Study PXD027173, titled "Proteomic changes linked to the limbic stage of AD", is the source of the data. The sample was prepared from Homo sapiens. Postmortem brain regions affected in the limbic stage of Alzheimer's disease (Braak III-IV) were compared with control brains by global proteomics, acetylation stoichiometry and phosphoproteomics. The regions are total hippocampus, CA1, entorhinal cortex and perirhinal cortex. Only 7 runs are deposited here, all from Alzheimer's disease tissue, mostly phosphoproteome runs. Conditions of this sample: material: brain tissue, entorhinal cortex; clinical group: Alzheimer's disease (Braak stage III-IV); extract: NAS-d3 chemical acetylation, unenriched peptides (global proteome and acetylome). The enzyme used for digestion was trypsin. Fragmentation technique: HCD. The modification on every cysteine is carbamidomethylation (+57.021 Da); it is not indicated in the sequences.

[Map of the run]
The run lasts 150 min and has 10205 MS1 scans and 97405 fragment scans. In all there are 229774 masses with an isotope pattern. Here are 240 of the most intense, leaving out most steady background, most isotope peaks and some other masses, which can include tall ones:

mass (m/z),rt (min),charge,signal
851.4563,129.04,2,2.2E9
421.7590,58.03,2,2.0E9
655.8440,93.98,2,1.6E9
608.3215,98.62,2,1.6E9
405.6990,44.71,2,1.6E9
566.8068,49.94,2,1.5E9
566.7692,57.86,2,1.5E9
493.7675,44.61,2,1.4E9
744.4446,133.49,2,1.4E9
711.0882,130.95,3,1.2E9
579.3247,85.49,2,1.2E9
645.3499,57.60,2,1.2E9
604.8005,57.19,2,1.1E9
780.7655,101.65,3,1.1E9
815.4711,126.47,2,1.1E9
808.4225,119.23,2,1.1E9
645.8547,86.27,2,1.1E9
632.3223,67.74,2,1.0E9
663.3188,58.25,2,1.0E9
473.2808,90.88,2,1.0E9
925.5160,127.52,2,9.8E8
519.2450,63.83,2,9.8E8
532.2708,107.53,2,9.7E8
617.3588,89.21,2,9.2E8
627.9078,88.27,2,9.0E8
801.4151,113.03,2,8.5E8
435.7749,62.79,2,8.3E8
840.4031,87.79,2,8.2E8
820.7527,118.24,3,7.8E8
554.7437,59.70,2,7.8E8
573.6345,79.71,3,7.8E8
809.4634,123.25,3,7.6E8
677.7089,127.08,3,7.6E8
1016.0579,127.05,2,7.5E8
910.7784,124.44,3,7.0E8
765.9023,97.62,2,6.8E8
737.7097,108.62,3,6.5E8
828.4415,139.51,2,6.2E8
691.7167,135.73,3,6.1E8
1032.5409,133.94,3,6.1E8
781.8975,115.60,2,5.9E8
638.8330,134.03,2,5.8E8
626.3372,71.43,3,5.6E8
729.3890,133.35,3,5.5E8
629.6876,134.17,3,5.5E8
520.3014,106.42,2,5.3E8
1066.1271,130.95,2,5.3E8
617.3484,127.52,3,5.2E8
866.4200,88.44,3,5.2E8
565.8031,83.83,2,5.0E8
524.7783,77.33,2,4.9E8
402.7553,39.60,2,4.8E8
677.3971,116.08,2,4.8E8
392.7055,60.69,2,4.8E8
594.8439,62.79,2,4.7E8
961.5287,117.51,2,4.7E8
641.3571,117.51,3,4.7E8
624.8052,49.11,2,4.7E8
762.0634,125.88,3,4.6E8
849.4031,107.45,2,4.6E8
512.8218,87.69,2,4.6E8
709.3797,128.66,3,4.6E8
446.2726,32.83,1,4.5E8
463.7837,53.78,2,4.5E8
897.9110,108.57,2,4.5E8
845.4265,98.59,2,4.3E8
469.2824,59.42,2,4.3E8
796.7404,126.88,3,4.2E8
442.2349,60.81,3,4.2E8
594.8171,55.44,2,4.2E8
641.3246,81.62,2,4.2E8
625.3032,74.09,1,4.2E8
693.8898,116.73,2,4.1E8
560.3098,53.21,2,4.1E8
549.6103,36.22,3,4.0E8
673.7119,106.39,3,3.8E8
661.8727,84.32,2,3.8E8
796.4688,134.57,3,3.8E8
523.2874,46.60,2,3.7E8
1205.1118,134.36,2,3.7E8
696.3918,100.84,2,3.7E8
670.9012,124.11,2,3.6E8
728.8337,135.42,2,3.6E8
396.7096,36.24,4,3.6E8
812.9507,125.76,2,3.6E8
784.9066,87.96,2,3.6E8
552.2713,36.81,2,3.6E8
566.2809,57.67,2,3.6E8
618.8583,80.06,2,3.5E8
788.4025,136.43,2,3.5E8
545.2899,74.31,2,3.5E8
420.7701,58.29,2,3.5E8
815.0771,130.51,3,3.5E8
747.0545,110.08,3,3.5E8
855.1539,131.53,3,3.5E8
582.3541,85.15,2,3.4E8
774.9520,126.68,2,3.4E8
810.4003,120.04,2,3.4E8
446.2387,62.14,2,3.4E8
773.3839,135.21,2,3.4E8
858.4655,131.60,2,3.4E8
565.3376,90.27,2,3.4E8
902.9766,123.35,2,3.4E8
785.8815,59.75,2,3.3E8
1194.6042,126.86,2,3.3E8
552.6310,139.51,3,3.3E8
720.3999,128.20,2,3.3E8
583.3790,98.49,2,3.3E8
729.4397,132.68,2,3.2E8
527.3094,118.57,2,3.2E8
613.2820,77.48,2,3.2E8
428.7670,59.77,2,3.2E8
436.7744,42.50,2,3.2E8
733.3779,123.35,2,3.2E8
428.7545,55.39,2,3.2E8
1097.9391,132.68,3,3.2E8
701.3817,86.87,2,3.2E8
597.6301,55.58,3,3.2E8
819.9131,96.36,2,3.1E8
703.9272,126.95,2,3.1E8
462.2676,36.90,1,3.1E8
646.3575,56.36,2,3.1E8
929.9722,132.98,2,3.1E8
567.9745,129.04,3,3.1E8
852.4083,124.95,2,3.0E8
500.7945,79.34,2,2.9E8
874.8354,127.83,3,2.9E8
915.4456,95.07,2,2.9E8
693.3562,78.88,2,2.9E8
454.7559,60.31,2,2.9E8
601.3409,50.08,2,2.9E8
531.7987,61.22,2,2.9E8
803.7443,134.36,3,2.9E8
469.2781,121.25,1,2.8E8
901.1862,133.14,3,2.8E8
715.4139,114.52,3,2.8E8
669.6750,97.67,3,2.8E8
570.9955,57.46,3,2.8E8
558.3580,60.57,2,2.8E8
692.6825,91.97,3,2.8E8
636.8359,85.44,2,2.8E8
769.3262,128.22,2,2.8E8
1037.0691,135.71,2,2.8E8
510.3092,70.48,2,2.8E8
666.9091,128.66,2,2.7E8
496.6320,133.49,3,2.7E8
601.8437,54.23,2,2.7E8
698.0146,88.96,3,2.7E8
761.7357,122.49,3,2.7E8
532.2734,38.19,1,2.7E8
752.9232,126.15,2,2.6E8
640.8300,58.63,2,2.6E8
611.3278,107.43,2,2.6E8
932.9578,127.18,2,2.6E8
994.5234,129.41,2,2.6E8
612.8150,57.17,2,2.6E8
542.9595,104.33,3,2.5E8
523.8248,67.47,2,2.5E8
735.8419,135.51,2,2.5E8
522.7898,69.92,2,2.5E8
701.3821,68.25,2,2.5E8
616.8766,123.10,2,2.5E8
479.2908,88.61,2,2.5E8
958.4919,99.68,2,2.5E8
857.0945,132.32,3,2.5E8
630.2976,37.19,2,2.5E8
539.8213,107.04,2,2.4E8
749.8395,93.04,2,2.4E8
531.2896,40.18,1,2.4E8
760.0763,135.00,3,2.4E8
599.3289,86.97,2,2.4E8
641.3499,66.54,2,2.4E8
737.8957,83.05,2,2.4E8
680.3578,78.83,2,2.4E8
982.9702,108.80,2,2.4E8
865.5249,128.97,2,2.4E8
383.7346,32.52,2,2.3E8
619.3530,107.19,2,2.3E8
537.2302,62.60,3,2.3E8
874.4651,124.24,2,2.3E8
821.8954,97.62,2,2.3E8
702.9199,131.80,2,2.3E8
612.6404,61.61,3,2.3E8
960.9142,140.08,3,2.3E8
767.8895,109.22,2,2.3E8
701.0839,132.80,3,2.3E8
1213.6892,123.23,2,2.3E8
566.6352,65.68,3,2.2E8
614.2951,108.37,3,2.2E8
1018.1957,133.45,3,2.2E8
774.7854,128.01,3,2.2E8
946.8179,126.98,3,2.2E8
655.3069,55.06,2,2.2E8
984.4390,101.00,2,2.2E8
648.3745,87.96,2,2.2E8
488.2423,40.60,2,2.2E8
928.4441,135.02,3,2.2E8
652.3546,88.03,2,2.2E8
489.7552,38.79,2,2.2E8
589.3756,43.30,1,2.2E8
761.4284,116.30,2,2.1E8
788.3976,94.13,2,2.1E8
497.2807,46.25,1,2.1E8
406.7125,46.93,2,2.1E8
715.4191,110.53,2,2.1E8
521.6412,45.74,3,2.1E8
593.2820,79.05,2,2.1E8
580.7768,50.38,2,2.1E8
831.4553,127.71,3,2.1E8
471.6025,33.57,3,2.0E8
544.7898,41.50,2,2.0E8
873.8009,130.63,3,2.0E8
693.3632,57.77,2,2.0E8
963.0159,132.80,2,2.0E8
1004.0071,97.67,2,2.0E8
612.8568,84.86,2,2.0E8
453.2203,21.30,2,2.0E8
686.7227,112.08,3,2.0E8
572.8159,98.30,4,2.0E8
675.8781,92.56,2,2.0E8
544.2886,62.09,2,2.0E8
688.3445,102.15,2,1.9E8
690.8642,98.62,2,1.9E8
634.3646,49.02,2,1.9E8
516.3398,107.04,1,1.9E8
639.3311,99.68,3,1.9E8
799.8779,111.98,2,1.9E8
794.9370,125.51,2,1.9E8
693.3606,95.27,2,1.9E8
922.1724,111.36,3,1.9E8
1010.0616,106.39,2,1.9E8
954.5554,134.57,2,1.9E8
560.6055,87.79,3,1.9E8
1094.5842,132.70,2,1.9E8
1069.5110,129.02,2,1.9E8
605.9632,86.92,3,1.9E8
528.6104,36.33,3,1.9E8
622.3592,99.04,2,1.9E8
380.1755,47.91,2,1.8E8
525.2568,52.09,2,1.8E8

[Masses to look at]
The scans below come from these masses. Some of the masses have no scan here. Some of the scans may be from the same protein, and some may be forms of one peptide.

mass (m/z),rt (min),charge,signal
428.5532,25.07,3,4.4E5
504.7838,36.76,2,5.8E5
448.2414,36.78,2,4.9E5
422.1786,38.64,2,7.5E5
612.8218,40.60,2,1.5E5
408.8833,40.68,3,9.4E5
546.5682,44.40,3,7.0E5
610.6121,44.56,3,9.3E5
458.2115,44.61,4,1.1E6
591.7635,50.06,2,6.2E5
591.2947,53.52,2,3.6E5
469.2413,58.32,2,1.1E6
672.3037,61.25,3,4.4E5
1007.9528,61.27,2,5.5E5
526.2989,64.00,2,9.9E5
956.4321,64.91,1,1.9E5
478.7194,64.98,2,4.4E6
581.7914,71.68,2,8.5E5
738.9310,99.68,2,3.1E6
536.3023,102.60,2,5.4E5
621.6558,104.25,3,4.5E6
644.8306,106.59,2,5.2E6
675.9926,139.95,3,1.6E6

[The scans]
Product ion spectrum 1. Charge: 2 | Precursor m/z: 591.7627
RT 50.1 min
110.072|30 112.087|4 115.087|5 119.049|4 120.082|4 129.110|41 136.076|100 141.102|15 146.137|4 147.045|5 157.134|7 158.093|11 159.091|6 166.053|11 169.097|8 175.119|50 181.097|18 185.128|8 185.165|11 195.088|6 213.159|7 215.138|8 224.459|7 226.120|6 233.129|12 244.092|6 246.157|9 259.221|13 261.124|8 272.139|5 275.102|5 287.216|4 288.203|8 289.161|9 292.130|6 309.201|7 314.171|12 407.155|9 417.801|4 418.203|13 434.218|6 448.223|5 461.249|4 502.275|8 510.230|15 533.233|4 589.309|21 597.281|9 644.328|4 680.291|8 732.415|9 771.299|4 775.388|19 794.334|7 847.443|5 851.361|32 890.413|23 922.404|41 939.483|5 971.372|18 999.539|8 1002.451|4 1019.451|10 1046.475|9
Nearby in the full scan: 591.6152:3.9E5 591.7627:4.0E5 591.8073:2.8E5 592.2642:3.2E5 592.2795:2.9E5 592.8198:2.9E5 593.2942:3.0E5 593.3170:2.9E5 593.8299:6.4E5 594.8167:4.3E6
Annotation:
* 175.119 = y1
* 418.203 = y3
* 533.233 = y4
* 680.291 = y5
* 794.334 = y6
* 851.361 = y7
* 922.404 = y8
* 1019.451 = y9
* 510.230 = y9 2+
* 261.124 = b2
* 158.093 = y1-NH3
* 233.129 = a2
* 141.102 = int(PA-CO)
* 169.097 = int(PA)
* 226.120 = int(PAG)
* 244.092 = int(NE)
* 112.087 = immonium R-NH3
* 120.082 = immonium F
* 136.076 = immonium Y
Assignment: YPAGNFDNER
Conf.: 99%
Protein: Neurexin-2 (NRXN2, Q9P2S2)

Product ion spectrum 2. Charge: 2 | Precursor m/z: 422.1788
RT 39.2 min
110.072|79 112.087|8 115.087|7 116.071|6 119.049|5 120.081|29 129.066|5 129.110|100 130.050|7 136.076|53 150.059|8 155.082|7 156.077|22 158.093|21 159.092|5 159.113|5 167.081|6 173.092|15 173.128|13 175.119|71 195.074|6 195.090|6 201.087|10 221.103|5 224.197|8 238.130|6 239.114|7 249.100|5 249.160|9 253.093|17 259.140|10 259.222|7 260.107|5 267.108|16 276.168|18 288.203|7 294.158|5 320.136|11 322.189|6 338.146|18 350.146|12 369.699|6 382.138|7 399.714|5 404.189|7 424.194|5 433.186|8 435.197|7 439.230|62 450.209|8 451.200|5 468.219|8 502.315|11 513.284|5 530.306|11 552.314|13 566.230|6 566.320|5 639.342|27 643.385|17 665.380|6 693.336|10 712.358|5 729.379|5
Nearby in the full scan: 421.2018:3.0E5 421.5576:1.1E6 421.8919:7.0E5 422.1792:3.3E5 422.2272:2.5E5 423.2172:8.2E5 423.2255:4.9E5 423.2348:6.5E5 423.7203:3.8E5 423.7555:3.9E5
Annotation:
* 150.059 = y1
* 267.108 = b2
* 338.146 = b3
* 435.197 = b4
* 566.230 = b5
* 260.107 = y2-H2O
* 249.100 = b2-H2O
* 320.136 = b3-H2O
* 239.114 = a2
* 110.072 = immonium H
Assignment: HEAPMQM
Conf.: 50%
Protein: Ras-related protein Rab-3C (RAB3C, Q96E17), if the peptide is right

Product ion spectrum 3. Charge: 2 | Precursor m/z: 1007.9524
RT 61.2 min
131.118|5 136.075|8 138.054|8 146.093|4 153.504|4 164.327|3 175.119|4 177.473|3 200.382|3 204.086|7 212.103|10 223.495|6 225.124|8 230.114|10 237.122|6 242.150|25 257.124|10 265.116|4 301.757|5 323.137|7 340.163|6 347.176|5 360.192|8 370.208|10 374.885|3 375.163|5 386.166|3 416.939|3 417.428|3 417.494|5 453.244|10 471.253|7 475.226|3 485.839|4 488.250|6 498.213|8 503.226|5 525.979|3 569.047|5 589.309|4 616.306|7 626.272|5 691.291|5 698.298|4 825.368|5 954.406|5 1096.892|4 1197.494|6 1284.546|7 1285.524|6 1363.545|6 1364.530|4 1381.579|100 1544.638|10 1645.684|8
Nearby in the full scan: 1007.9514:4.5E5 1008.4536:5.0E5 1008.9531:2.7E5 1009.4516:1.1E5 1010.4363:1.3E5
Annotation:
* 175.119 = y1
* 498.213 = y3
* 626.272 = y4
* 825.368 = y6
* 954.406 = y7
* 1197.494 = y10
* 1381.579 = y12
* 691.291 = y12 2+
* 1544.638 = y13
* 1645.684 = y14
* 242.150 = b2
* 370.208 = b3
* 471.253 = b4
* 225.124 = b2-NH3
* 453.244 = b4-H2O
* 616.306 = b5-H2O
* 212.103 = int(QT-H2O)
* 230.114 = int(QT)
* 237.122 = int(TY-CO)
* 257.124 = int(QQ)
* 265.116 = int(TY)
* 136.075 = immonium Y
Assignment: IQQTYPSGGEEQAQYCR
Conf.: 99%
Protein: Programmed cell death 6-interacting protein (PDCD6IP, Q8WUM4)

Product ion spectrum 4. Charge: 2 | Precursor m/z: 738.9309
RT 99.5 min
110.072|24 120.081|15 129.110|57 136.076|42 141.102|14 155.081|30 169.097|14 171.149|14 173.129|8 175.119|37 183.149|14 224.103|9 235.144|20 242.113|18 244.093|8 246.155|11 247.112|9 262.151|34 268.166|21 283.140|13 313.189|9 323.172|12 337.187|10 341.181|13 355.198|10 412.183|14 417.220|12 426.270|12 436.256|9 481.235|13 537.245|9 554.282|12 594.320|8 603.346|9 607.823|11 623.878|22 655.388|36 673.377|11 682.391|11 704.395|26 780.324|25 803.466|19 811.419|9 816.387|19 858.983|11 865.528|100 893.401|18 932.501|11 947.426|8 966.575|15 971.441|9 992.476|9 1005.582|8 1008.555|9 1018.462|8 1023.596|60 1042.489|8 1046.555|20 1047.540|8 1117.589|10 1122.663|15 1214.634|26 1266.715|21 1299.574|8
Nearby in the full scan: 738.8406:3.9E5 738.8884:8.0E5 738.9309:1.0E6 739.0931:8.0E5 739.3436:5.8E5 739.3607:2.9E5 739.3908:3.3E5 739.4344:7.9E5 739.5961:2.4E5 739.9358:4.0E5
Annotation:
* 175.119 = y1
* 655.388 = y6
* 865.528 = y8
* 966.575 = y9
* 1023.596 = y10
* 1122.663 = y11
* 1266.715 = y13
* 682.391 = y14 2+
* 268.166 = b3
* 355.198 = b4
* 1005.582 = y10-H2O
* 673.377 = y14-H2O 2+
* 337.187 = b4-H2O
* 436.256 = b5-H2O
* 594.320 = b7-H2O
* 183.149 = a2
* 224.103 = int(PGS-H2O)
* 242.113 = int(PGS)
* 341.181 = int(PGSV)
Assignment: LPGSVGTPLPGVQVR
Conf.: 99%
Protein: Malonate--CoA ligase ACSF3, mitochondrial (ACSF3, Q4G176)
Likely interfering peptide: VYPANEVTLLDSR, charge 2, m/z 738.89; its peaks: y2 262.151, y5 603.346, y6 704.395, y7 803.466, y8 932.501, y9 1046.555, y10 1117.589, y11 1214.634

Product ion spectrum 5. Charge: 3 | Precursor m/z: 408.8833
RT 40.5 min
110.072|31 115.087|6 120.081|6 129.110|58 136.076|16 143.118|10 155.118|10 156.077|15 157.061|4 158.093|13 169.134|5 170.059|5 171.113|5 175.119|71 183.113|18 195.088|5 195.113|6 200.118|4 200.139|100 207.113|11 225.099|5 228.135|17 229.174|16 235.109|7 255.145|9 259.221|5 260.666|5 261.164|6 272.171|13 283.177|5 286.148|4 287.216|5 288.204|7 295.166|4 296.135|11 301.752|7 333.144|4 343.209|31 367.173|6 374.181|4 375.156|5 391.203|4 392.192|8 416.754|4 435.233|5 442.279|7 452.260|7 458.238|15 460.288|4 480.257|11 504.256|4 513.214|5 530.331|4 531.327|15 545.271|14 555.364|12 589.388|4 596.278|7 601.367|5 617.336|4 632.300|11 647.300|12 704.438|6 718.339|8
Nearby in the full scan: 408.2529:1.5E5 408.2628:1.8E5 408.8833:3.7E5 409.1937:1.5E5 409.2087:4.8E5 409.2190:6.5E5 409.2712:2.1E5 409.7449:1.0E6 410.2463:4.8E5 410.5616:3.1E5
Annotation:
* 175.119 = y1
* 272.171 = y2
* 343.209 = y3
* 458.238 = y4
* 545.271 = y5
* 632.300 = y6
* 367.173 = b4
* 480.257 = b5
* 158.093 = y1-NH3
* 255.145 = y2-NH3
* 452.260 = a5
* 296.135 = int(THG)
* 110.072 = immonium H
Assignment: ATHGLLSSDAPR
Conf.: 99%
Protein: Phosphoribosyl pyrophosphate synthase-associated protein 2 (PRPSAP2, O60256)

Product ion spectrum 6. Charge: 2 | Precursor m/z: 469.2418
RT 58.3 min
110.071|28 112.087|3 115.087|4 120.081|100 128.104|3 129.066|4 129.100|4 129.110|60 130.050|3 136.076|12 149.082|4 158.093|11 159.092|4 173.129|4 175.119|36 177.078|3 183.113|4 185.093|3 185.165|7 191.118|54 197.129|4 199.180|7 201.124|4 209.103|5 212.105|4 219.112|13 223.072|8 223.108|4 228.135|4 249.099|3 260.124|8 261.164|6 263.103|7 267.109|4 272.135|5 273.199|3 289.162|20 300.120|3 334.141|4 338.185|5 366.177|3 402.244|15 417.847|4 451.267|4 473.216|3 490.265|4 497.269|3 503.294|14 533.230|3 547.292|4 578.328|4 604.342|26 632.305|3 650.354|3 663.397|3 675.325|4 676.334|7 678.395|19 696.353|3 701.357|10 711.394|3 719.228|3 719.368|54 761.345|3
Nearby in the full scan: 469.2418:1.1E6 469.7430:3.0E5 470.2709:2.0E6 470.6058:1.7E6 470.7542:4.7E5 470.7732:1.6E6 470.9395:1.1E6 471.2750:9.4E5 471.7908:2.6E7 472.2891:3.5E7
Annotation:
* 175.119 = y1
* 289.162 = y3
* 402.244 = y4
* 503.294 = y5
* 604.342 = y6
* 719.368 = y7
* 219.112 = b2
* 334.141 = b3
* 158.093 = y1-NH3
* 272.135 = y3-NH3
* 701.357 = y7-H2O
* 191.118 = a2
* 228.135 = int(LGG)
* 263.103 = int(FD)
* 112.087 = immonium R-NH3
* 120.081 = immonium F
Assignment: AFDTTLGGR
Conf.: 99%
Protein: Heat shock 70 kDa protein 4 (HSPA4, P34932)

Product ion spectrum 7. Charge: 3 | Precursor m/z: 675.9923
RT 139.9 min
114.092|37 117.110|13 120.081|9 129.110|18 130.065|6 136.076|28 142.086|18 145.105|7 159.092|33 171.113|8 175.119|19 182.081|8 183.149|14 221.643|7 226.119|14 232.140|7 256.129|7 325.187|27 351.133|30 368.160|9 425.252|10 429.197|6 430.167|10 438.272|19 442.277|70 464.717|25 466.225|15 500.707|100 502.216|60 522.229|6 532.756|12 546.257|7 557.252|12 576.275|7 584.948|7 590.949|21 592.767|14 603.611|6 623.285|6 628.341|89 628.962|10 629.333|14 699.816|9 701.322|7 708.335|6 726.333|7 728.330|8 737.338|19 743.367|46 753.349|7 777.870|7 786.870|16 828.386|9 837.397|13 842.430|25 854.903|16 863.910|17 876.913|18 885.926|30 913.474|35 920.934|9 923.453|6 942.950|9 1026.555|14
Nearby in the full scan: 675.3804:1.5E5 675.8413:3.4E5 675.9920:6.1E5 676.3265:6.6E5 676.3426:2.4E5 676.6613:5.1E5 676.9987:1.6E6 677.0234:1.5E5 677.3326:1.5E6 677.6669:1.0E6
Annotation:
* 175.119 = y1
* 232.140 = y2
* 442.277 = y4
* 221.643 = y4 2+
* 628.341 = y6
* 743.367 = y7
* 842.430 = y8
* 913.474 = y9
* 1026.555 = y10
* 425.252 = y4-NH3
* 120.081 = immonium F
Assignment: VNPT(ph)VFFDIAVDGEPLGR
Conf.: 90%
Protein: Peptidyl-prolyl cis-trans isomerase A (PPIA, P62937)

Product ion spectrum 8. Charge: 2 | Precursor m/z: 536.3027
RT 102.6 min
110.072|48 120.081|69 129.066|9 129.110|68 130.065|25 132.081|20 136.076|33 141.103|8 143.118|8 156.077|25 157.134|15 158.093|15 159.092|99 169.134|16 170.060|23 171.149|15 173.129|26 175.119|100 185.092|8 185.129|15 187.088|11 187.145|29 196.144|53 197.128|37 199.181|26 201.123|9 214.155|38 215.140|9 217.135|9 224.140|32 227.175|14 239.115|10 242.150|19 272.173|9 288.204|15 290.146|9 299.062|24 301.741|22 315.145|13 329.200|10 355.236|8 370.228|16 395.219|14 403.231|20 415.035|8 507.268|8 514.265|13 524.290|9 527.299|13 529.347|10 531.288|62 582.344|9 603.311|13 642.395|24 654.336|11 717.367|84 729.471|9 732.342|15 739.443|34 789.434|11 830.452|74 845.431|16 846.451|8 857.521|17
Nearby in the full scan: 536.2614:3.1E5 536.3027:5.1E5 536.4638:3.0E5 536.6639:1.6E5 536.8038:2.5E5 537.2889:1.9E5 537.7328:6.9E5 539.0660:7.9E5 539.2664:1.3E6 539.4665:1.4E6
Annotation:
* 175.119 = y1
* 290.146 = y2
* 403.231 = y3
* 531.288 = y4
* 717.367 = y5
* 830.452 = y6
* 242.150 = b2
* 355.236 = b3
* 158.093 = y1-NH3
* 514.265 = y4-NH3
* 224.140 = b2-H2O
* 524.290 = b4-NH3
* 214.155 = a2
* 527.299 = prec-H2O 2+
* 159.092 = immonium W
Assignment: QLLWQIDR
Conf.: 99%
Protein: Heat shock 70 kDa protein 4 (HSPA4, P34932)

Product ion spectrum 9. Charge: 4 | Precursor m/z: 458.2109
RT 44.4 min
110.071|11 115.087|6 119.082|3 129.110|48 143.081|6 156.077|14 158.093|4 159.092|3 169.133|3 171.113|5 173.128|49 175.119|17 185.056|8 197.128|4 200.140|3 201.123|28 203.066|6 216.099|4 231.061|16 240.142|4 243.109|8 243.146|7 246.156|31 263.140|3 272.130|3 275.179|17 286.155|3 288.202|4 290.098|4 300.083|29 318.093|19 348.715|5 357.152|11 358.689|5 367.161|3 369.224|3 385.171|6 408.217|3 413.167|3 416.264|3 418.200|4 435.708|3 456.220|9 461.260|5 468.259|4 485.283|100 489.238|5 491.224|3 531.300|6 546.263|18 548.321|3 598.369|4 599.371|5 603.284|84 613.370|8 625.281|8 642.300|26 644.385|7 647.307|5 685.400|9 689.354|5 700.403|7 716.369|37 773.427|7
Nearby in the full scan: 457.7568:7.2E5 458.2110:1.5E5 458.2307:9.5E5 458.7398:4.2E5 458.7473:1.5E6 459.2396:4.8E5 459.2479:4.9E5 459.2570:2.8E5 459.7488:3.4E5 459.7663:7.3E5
Annotation:
* 175.119 = y1
* 246.156 = y2
* 489.238 = y4
* 647.307 = y6
* 603.284 = y11 2+
* 625.281 = b5
* 491.224 = b8 2+
* 158.093 = y1-NH3
* 272.130 = y5-NH3 2+
* 110.071 = immonium H
Assignment: MRHEAPMQMASAQDAR
Conf.: 90%
Protein: Ras-related protein Rab-3C (RAB3C, Q96E17)

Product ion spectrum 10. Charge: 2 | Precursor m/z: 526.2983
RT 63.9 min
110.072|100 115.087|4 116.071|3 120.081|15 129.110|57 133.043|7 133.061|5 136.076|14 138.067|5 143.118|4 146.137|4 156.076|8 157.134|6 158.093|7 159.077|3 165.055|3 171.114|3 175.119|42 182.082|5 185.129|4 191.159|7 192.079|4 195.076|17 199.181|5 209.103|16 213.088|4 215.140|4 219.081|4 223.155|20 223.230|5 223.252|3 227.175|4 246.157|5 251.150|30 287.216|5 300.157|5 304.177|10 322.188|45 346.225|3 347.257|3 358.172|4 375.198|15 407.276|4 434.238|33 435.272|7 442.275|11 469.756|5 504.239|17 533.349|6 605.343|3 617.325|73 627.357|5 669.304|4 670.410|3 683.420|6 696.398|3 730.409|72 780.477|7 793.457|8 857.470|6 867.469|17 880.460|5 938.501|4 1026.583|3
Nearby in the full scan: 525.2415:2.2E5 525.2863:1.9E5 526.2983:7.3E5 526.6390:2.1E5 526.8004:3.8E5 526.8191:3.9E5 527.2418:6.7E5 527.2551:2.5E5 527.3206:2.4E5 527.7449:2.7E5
Annotation:
* 175.119 = y1
* 375.198 = y3
* 504.239 = y4
* 617.325 = y5
* 730.409 = y6
* 867.469 = y7
* 434.238 = y7 2+
* 938.501 = y8
* 469.756 = y8 2+
* 185.129 = b2
* 322.188 = b3
* 435.272 = b4
* 158.093 = y1-NH3
* 358.172 = y3-NH3
* 304.177 = b3-H2O
* 157.134 = a2
* 407.276 = a4
* 199.181 = int(LL-CO)
* 209.103 = int(AH)
* 223.155 = int(HL-CO)
* 227.175 = int(LL)
* 251.150 = int(HL)
* 110.072 = immonium H
Assignment: LAHLLEAER
Conf.: 99%
Protein: ProSAAS (PCSK1N, Q9UHG2)

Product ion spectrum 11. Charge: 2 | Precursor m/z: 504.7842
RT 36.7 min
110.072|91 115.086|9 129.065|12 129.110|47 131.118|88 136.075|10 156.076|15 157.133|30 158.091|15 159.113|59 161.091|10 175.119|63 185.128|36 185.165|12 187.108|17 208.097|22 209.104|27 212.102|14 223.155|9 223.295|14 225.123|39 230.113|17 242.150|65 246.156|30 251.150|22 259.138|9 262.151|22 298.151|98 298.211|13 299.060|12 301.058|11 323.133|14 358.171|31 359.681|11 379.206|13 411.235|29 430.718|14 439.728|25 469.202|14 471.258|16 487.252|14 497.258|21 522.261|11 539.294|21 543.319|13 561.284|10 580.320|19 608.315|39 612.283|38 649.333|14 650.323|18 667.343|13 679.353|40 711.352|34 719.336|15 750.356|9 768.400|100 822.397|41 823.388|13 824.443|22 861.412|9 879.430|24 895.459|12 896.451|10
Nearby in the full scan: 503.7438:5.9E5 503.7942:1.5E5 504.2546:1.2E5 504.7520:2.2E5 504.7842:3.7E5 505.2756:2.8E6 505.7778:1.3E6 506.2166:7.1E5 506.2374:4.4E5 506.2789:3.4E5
Annotation:
* 175.119 = y1
* 497.258 = y4
* 612.283 = y5
* 711.352 = y6
* 824.443 = y7
* 185.128 = b2
* 298.211 = b3
* 158.091 = y1-NH3
* 439.728 = y8-NH3 2+
* 157.133 = a2
* 110.072 = immonium H
Assignment: IALVDQHGR
Conf.: 99%
Protein: Malonate--CoA ligase ACSF3, mitochondrial (ACSF3, Q4G176)

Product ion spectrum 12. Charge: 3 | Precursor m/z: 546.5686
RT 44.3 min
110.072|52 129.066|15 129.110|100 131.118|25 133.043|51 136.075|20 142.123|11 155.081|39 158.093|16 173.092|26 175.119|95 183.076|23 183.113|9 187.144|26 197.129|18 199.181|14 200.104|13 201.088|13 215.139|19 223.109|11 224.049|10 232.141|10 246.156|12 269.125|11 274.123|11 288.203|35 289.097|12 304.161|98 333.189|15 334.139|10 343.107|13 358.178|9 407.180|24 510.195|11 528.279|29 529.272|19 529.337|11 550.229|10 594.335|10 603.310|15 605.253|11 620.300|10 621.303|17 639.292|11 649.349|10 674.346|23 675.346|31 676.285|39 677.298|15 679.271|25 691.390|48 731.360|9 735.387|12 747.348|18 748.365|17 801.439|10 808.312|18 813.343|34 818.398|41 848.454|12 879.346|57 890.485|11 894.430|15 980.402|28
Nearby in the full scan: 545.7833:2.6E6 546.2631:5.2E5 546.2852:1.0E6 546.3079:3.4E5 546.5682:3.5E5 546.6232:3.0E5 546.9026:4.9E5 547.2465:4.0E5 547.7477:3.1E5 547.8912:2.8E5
Annotation:
* 175.119 = y1
* 304.161 = y2
* 605.253 = y5
* 676.285 = y6
* 813.343 = y7
* 407.180 = y7 2+
* 639.292 = y11 2+
* 201.088 = b2
* 158.093 = y1-NH3
* 183.076 = b2-H2O
* 343.107 = b3-H2O
* 173.092 = a2
* 110.072 = immonium H
* 133.043 = immonium C(cam)
* 136.075 = immonium Y
Assignment: EACSYTIHAEGDER
Conf.: 99%
Protein: Malonate--CoA ligase ACSF3, mitochondrial (ACSF3, Q4G176)

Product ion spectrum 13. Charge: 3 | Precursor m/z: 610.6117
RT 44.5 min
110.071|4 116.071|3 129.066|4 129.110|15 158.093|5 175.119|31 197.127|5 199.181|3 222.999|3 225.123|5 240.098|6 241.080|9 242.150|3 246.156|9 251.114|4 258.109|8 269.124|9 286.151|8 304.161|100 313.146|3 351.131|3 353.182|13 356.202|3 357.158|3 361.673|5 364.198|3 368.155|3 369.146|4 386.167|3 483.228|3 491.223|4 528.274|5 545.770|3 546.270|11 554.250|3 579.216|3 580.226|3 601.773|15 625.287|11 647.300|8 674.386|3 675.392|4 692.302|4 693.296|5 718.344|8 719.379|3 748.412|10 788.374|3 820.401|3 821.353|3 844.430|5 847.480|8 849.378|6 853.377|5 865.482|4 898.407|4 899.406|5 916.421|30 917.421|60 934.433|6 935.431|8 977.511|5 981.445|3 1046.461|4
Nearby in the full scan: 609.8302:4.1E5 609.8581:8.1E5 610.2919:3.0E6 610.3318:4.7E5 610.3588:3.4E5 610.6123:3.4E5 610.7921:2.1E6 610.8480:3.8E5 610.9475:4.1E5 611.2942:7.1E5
Same neutral mass as scan 9, at another charge and at about the same time. Recurring here: scan 9's b5, b8 2+, y1, y2 and y6.
Annotation:
* 175.119 = y1
* 246.156 = y2
* 647.300 = y6
* 718.344 = y7
* 849.378 = y8
* 554.250 = b4
* 625.287 = b5
* 313.146 = b5 2+
* 361.673 = b6 2+
* 853.377 = b7
* 981.445 = b8
* 491.223 = b8 2+
* 158.093 = y1-NH3
* 110.071 = immonium H
Assignment: MRHEAPMQMASAQDAR
Conf.: 99%
Protein: Ras-related protein Rab-3C (RAB3C, Q96E17)

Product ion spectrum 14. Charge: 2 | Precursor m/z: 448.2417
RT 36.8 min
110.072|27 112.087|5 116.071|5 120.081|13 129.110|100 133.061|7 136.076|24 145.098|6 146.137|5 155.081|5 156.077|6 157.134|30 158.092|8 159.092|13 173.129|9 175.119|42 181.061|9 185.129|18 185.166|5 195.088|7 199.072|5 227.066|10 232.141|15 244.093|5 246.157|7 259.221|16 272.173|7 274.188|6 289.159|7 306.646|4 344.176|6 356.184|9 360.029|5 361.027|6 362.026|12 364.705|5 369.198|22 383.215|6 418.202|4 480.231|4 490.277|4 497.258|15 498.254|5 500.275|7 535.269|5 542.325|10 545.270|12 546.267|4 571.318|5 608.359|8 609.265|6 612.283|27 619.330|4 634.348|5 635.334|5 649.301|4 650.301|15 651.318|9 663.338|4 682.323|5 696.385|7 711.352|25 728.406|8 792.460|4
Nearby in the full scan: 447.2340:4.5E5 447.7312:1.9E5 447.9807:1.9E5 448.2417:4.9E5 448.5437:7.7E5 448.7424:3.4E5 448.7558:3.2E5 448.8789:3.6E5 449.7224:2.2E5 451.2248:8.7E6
Compared with scan 11, the neutral mass is about 113.09 Da lighter. The two peak together, so the shorter may have broken off the longer in the ion source. Shared peaks include scan 11's y1, y4, y5 and y6. Shifted by that mass: that scan's b3 to 185.129 (b2 here).
Annotation:
* 175.119 = y1
* 232.141 = y2
* 369.198 = y3
* 497.258 = y4
* 612.283 = y5
* 306.646 = y5 2+
* 711.352 = y6
* 356.184 = y6 2+
* 185.129 = b2
* 158.092 = y1-NH3
* 480.231 = y4-NH3
* 157.134 = a2
* 110.072 = immonium H
* 112.087 = immonium R-NH3
Assignment: ALVDQHGR
Conf.: 99%
Protein: Malonate--CoA ligase ACSF3, mitochondrial (ACSF3, Q4G176)

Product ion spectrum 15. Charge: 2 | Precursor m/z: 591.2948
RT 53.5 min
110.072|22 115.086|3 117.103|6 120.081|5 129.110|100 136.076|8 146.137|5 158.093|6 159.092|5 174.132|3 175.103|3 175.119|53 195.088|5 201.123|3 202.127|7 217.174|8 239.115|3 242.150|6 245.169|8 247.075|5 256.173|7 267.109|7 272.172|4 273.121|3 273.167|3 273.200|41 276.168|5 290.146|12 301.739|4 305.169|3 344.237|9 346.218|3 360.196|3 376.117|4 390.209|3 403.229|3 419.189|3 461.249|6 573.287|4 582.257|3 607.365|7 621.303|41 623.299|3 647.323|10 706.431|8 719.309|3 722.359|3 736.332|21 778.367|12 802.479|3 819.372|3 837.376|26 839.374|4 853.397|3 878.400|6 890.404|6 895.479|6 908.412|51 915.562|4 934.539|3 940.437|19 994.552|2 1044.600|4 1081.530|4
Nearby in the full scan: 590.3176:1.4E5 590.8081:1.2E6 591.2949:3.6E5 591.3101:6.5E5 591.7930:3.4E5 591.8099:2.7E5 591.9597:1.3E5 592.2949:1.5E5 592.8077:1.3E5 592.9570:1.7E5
Annotation:
* 175.119 = y1
* 290.146 = y2
* 419.189 = y3
* 582.257 = y4
* 940.437 = y8
* 242.150 = b2
* 158.093 = y1-NH3
* 273.121 = y2-NH3
* 136.076 = immonium Y
Assignment: IQSSALYEDR
Conf.: 99%
Protein: Argininosuccinate synthase (ASS1, P00966)

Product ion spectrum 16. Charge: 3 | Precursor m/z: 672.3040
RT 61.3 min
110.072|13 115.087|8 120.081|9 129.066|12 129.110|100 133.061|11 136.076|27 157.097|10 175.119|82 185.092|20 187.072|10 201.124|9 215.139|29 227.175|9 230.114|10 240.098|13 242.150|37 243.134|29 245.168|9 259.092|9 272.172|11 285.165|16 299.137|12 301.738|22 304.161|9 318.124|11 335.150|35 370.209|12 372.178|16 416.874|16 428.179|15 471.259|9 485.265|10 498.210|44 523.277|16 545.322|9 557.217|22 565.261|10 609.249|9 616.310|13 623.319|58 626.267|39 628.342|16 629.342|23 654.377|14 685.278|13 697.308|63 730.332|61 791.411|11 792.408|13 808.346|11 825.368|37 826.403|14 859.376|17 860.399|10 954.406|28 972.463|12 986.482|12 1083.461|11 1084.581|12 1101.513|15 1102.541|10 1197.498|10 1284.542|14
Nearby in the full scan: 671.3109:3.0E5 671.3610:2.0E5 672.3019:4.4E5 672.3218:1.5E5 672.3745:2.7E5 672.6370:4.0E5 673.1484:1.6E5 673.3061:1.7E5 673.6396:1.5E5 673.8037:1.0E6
Same neutral mass as scan 3, at another charge and at about the same time. Recurring here: that scan's b3, b4, y1, y3, y4, y6, y7 and y10.
Annotation:
* 175.119 = y1
* 335.150 = y2
* 498.210 = y3
* 626.267 = y4
* 697.308 = y5
* 825.368 = y6
* 954.406 = y7
* 1083.461 = y8
* 1197.498 = y10
* 1284.542 = y11
* 242.150 = b2
* 370.209 = b3
* 471.259 = b4
* 318.124 = y2-NH3
* 609.249 = y4-NH3
* 808.346 = y6-NH3
* 616.310 = b5-H2O
* 299.137 = int(PSGG)
* 428.179 = int(PSGGE)
* 557.217 = int(PSGGEE)
* 136.076 = immonium Y
Assignment: IQQTYPSGGEEQAQYCR
Conf.: 99%
Protein: Programmed cell death 6-interacting protein (PDCD6IP, Q8WUM4)

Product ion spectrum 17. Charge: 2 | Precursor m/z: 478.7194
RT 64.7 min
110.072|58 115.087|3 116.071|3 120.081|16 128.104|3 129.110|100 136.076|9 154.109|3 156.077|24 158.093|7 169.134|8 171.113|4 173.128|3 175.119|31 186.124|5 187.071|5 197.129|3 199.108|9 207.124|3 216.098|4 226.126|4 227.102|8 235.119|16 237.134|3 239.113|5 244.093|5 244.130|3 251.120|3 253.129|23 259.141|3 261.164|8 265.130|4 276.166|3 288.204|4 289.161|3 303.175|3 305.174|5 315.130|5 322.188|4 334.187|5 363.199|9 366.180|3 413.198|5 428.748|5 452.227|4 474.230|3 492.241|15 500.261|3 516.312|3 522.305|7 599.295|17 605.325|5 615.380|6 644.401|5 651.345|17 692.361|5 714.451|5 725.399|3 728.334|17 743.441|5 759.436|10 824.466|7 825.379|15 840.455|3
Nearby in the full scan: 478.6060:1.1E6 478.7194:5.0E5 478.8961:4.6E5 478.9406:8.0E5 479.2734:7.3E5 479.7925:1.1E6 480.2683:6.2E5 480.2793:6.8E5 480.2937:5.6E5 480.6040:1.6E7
Annotation:
* 175.119 = y1
* 289.161 = y2
* 452.227 = y3
* 599.295 = y4
* 728.334 = y5
* 825.379 = y6
* 413.198 = y6 2+
* 158.093 = y1-NH3
* 120.081 = immonium F
* 136.076 = immonium Y
Assignment: MPEFYNR
Conf.: 99%
Protein: Argininosuccinate synthase (ASS1, P00966)

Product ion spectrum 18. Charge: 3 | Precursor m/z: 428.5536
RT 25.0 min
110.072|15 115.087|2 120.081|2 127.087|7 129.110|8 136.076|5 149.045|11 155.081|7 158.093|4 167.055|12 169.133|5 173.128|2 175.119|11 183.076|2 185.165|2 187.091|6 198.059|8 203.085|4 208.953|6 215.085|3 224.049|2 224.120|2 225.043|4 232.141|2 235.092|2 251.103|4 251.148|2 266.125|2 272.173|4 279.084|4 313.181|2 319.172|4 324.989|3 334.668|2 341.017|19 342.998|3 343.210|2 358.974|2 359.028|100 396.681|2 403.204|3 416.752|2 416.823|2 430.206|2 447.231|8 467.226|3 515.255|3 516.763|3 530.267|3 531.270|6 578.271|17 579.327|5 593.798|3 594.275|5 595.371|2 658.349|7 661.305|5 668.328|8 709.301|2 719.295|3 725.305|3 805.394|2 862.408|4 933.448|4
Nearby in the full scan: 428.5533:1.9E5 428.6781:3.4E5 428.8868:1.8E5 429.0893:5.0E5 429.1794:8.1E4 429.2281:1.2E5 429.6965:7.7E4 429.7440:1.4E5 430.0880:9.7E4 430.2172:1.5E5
Annotation:
* 175.119 = y1
* 272.173 = y2
* 531.270 = y4
* 668.328 = y5
* 334.668 = y5 2+
* 805.394 = y6
* 862.408 = y7
* 933.448 = y8
* 467.226 = y8 2+
* 516.763 = y9 2+
* 593.798 = y11 2+
* 155.081 = b2
* 158.093 = y1-NH3
* 127.087 = a2
* 266.125 = int(AGH)
* 110.072 = immonium H
Assignment: PGPVAGHHQMPR
Conf.: 99%
Protein: Protein transport protein Sec31A (SEC31A, O94979)

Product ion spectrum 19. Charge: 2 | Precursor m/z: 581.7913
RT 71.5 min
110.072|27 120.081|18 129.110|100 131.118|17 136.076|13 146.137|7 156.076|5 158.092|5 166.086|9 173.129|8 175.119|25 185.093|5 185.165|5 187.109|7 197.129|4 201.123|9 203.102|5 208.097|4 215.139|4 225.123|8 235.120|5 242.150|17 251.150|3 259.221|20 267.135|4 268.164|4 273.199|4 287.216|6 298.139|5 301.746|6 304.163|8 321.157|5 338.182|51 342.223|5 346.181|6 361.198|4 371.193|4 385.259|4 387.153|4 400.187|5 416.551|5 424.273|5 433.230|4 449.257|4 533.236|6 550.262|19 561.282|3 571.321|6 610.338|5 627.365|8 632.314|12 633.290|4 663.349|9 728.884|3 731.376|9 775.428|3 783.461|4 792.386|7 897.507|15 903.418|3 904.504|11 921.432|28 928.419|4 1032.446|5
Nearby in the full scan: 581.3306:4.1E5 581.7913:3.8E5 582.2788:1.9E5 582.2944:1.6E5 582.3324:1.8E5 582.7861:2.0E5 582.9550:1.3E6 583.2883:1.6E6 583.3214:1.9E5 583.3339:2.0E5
Annotation:
* 175.119 = y1
* 338.182 = y2
* 550.262 = y4
* 663.349 = y5
* 792.386 = y6
* 921.432 = y7
* 242.150 = b2
* 371.193 = b3
* 158.092 = y1-NH3
* 321.157 = y2-NH3
* 533.236 = y4-NH3
* 903.418 = y7-H2O
* 225.123 = b2-NH3
* 387.153 = int(QEE)
* 136.076 = immonium Y
Assignment: IQEEIPDYR
Conf.: 99%
Protein: Phosphoribosyl pyrophosphate synthase-associated protein 2 (PRPSAP2, O60256)

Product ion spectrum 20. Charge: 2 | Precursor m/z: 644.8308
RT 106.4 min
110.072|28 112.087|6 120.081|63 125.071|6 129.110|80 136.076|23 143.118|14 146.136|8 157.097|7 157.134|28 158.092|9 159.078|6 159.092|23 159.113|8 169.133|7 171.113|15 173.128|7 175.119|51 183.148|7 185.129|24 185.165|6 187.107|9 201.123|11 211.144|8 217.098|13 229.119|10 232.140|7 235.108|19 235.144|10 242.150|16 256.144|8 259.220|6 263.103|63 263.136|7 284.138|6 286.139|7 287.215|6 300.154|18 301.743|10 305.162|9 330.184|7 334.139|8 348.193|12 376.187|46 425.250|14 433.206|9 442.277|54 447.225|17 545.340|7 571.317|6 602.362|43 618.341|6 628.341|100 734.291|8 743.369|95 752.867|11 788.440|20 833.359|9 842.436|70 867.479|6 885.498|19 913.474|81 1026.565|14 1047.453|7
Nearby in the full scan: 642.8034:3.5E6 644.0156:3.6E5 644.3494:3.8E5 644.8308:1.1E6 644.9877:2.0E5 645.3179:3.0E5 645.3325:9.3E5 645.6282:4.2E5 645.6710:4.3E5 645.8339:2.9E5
Against scan 7, the neutral mass is about 737.31 Da lighter. Recurring here: that scan's y1, y2, y4, y6, y7, y8, y9 and y10.
Annotation:
* 175.119 = y1
* 232.140 = y2
* 442.277 = y4
* 571.317 = y5
* 628.341 = y6
* 743.369 = y7
* 842.436 = y8
* 913.474 = y9
* 1026.565 = y10
* 263.103 = b2
* 376.187 = b3
* 447.225 = b4
* 158.092 = y1-NH3
* 425.250 = y4-NH3
* 235.108 = a2
* 348.193 = a3
* 143.118 = int(AV-CO)
* 157.134 = int(IA-CO)
* 171.113 = int(AV)
* 183.148 = int(PL-CO)
* 185.129 = int(IA)
* 201.123 = int(DI-CO)
* 211.144 = int(PL)
* 229.119 = int(DI)
* 286.139 = int(AVD)
* 300.154 = int(DIA)
* 112.087 = immonium R-NH3
* 120.081 = immonium F
Assignment: FDIAVDGEPLGR
Conf.: 99%
Protein: Peptidyl-prolyl cis-trans isomerase A (PPIA, P62937)

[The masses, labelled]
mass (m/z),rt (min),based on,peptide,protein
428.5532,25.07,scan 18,PGPVAGHHQMPR,SEC31A
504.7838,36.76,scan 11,IALVDQHGR,ACSF3
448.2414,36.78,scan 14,ALVDQHGR,ACSF3
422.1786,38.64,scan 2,HEAPMQM (uncertain),"RAB3C, if the peptide is right"
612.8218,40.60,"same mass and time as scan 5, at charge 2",ATHGLLSSDAPR,PRPSAP2
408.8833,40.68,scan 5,ATHGLLSSDAPR,PRPSAP2
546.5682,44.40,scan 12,EACSYTIHAEGDER,ACSF3
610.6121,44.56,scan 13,MRHEAPMQMASAQDAR,RAB3C
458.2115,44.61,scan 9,MRHEAPMQMASAQDAR,RAB3C
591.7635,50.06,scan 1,YPAGNFDNER,NRXN2
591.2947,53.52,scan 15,IQSSALYEDR,ASS1
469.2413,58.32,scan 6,AFDTTLGGR,HSPA4
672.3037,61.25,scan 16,IQQTYPSGGEEQAQYCR,PDCD6IP
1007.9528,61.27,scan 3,IQQTYPSGGEEQAQYCR,PDCD6IP
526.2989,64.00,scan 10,LAHLLEAER,PCSK1N
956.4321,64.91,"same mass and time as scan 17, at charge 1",MPEFYNR,ASS1
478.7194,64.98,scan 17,MPEFYNR,ASS1
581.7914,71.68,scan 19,IQEEIPDYR,PRPSAP2
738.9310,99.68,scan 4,LPGSVGTPLPGVQVR,ACSF3
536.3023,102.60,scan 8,QLLWQIDR,HSPA4
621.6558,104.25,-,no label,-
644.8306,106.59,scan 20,FDIAVDGEPLGR,PPIA
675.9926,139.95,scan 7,VNPT(ph)VFFDIAVDGEPLGR,PPIA

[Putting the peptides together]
- Scans 4, 11, 12 and 14: 4 peptides of Malonate--CoA ligase ACSF3, mitochondrial (ACSF3, Q4G176). These scans cover residues 57-65, 374-388 and 397-410 of its 576 residues.
- Scans 5 and 19: 2 peptides of Phosphoribosyl pyrophosphate synthase-associated protein 2 (PRPSAP2, O60256). These scans cover residues 173-181 and 297-308 of its 369 residues.
- Scans 6 and 8: 2 peptides of Heat shock 70 kDa protein 4 (HSPA4, P34932). These scans cover residues 226-234 and 584-591 of its 840 residues.
- Scans 7 and 20: 2 peptides of Peptidyl-prolyl cis-trans isomerase A (PPIA, P62937). These scans cover residues 2-19 of its 165 residues.
- Scans 15 and 17: 2 peptides of Argininosuccinate synthase (ASS1, P00966). These scans cover residues 77-86 and 147-153 of its 412 residues.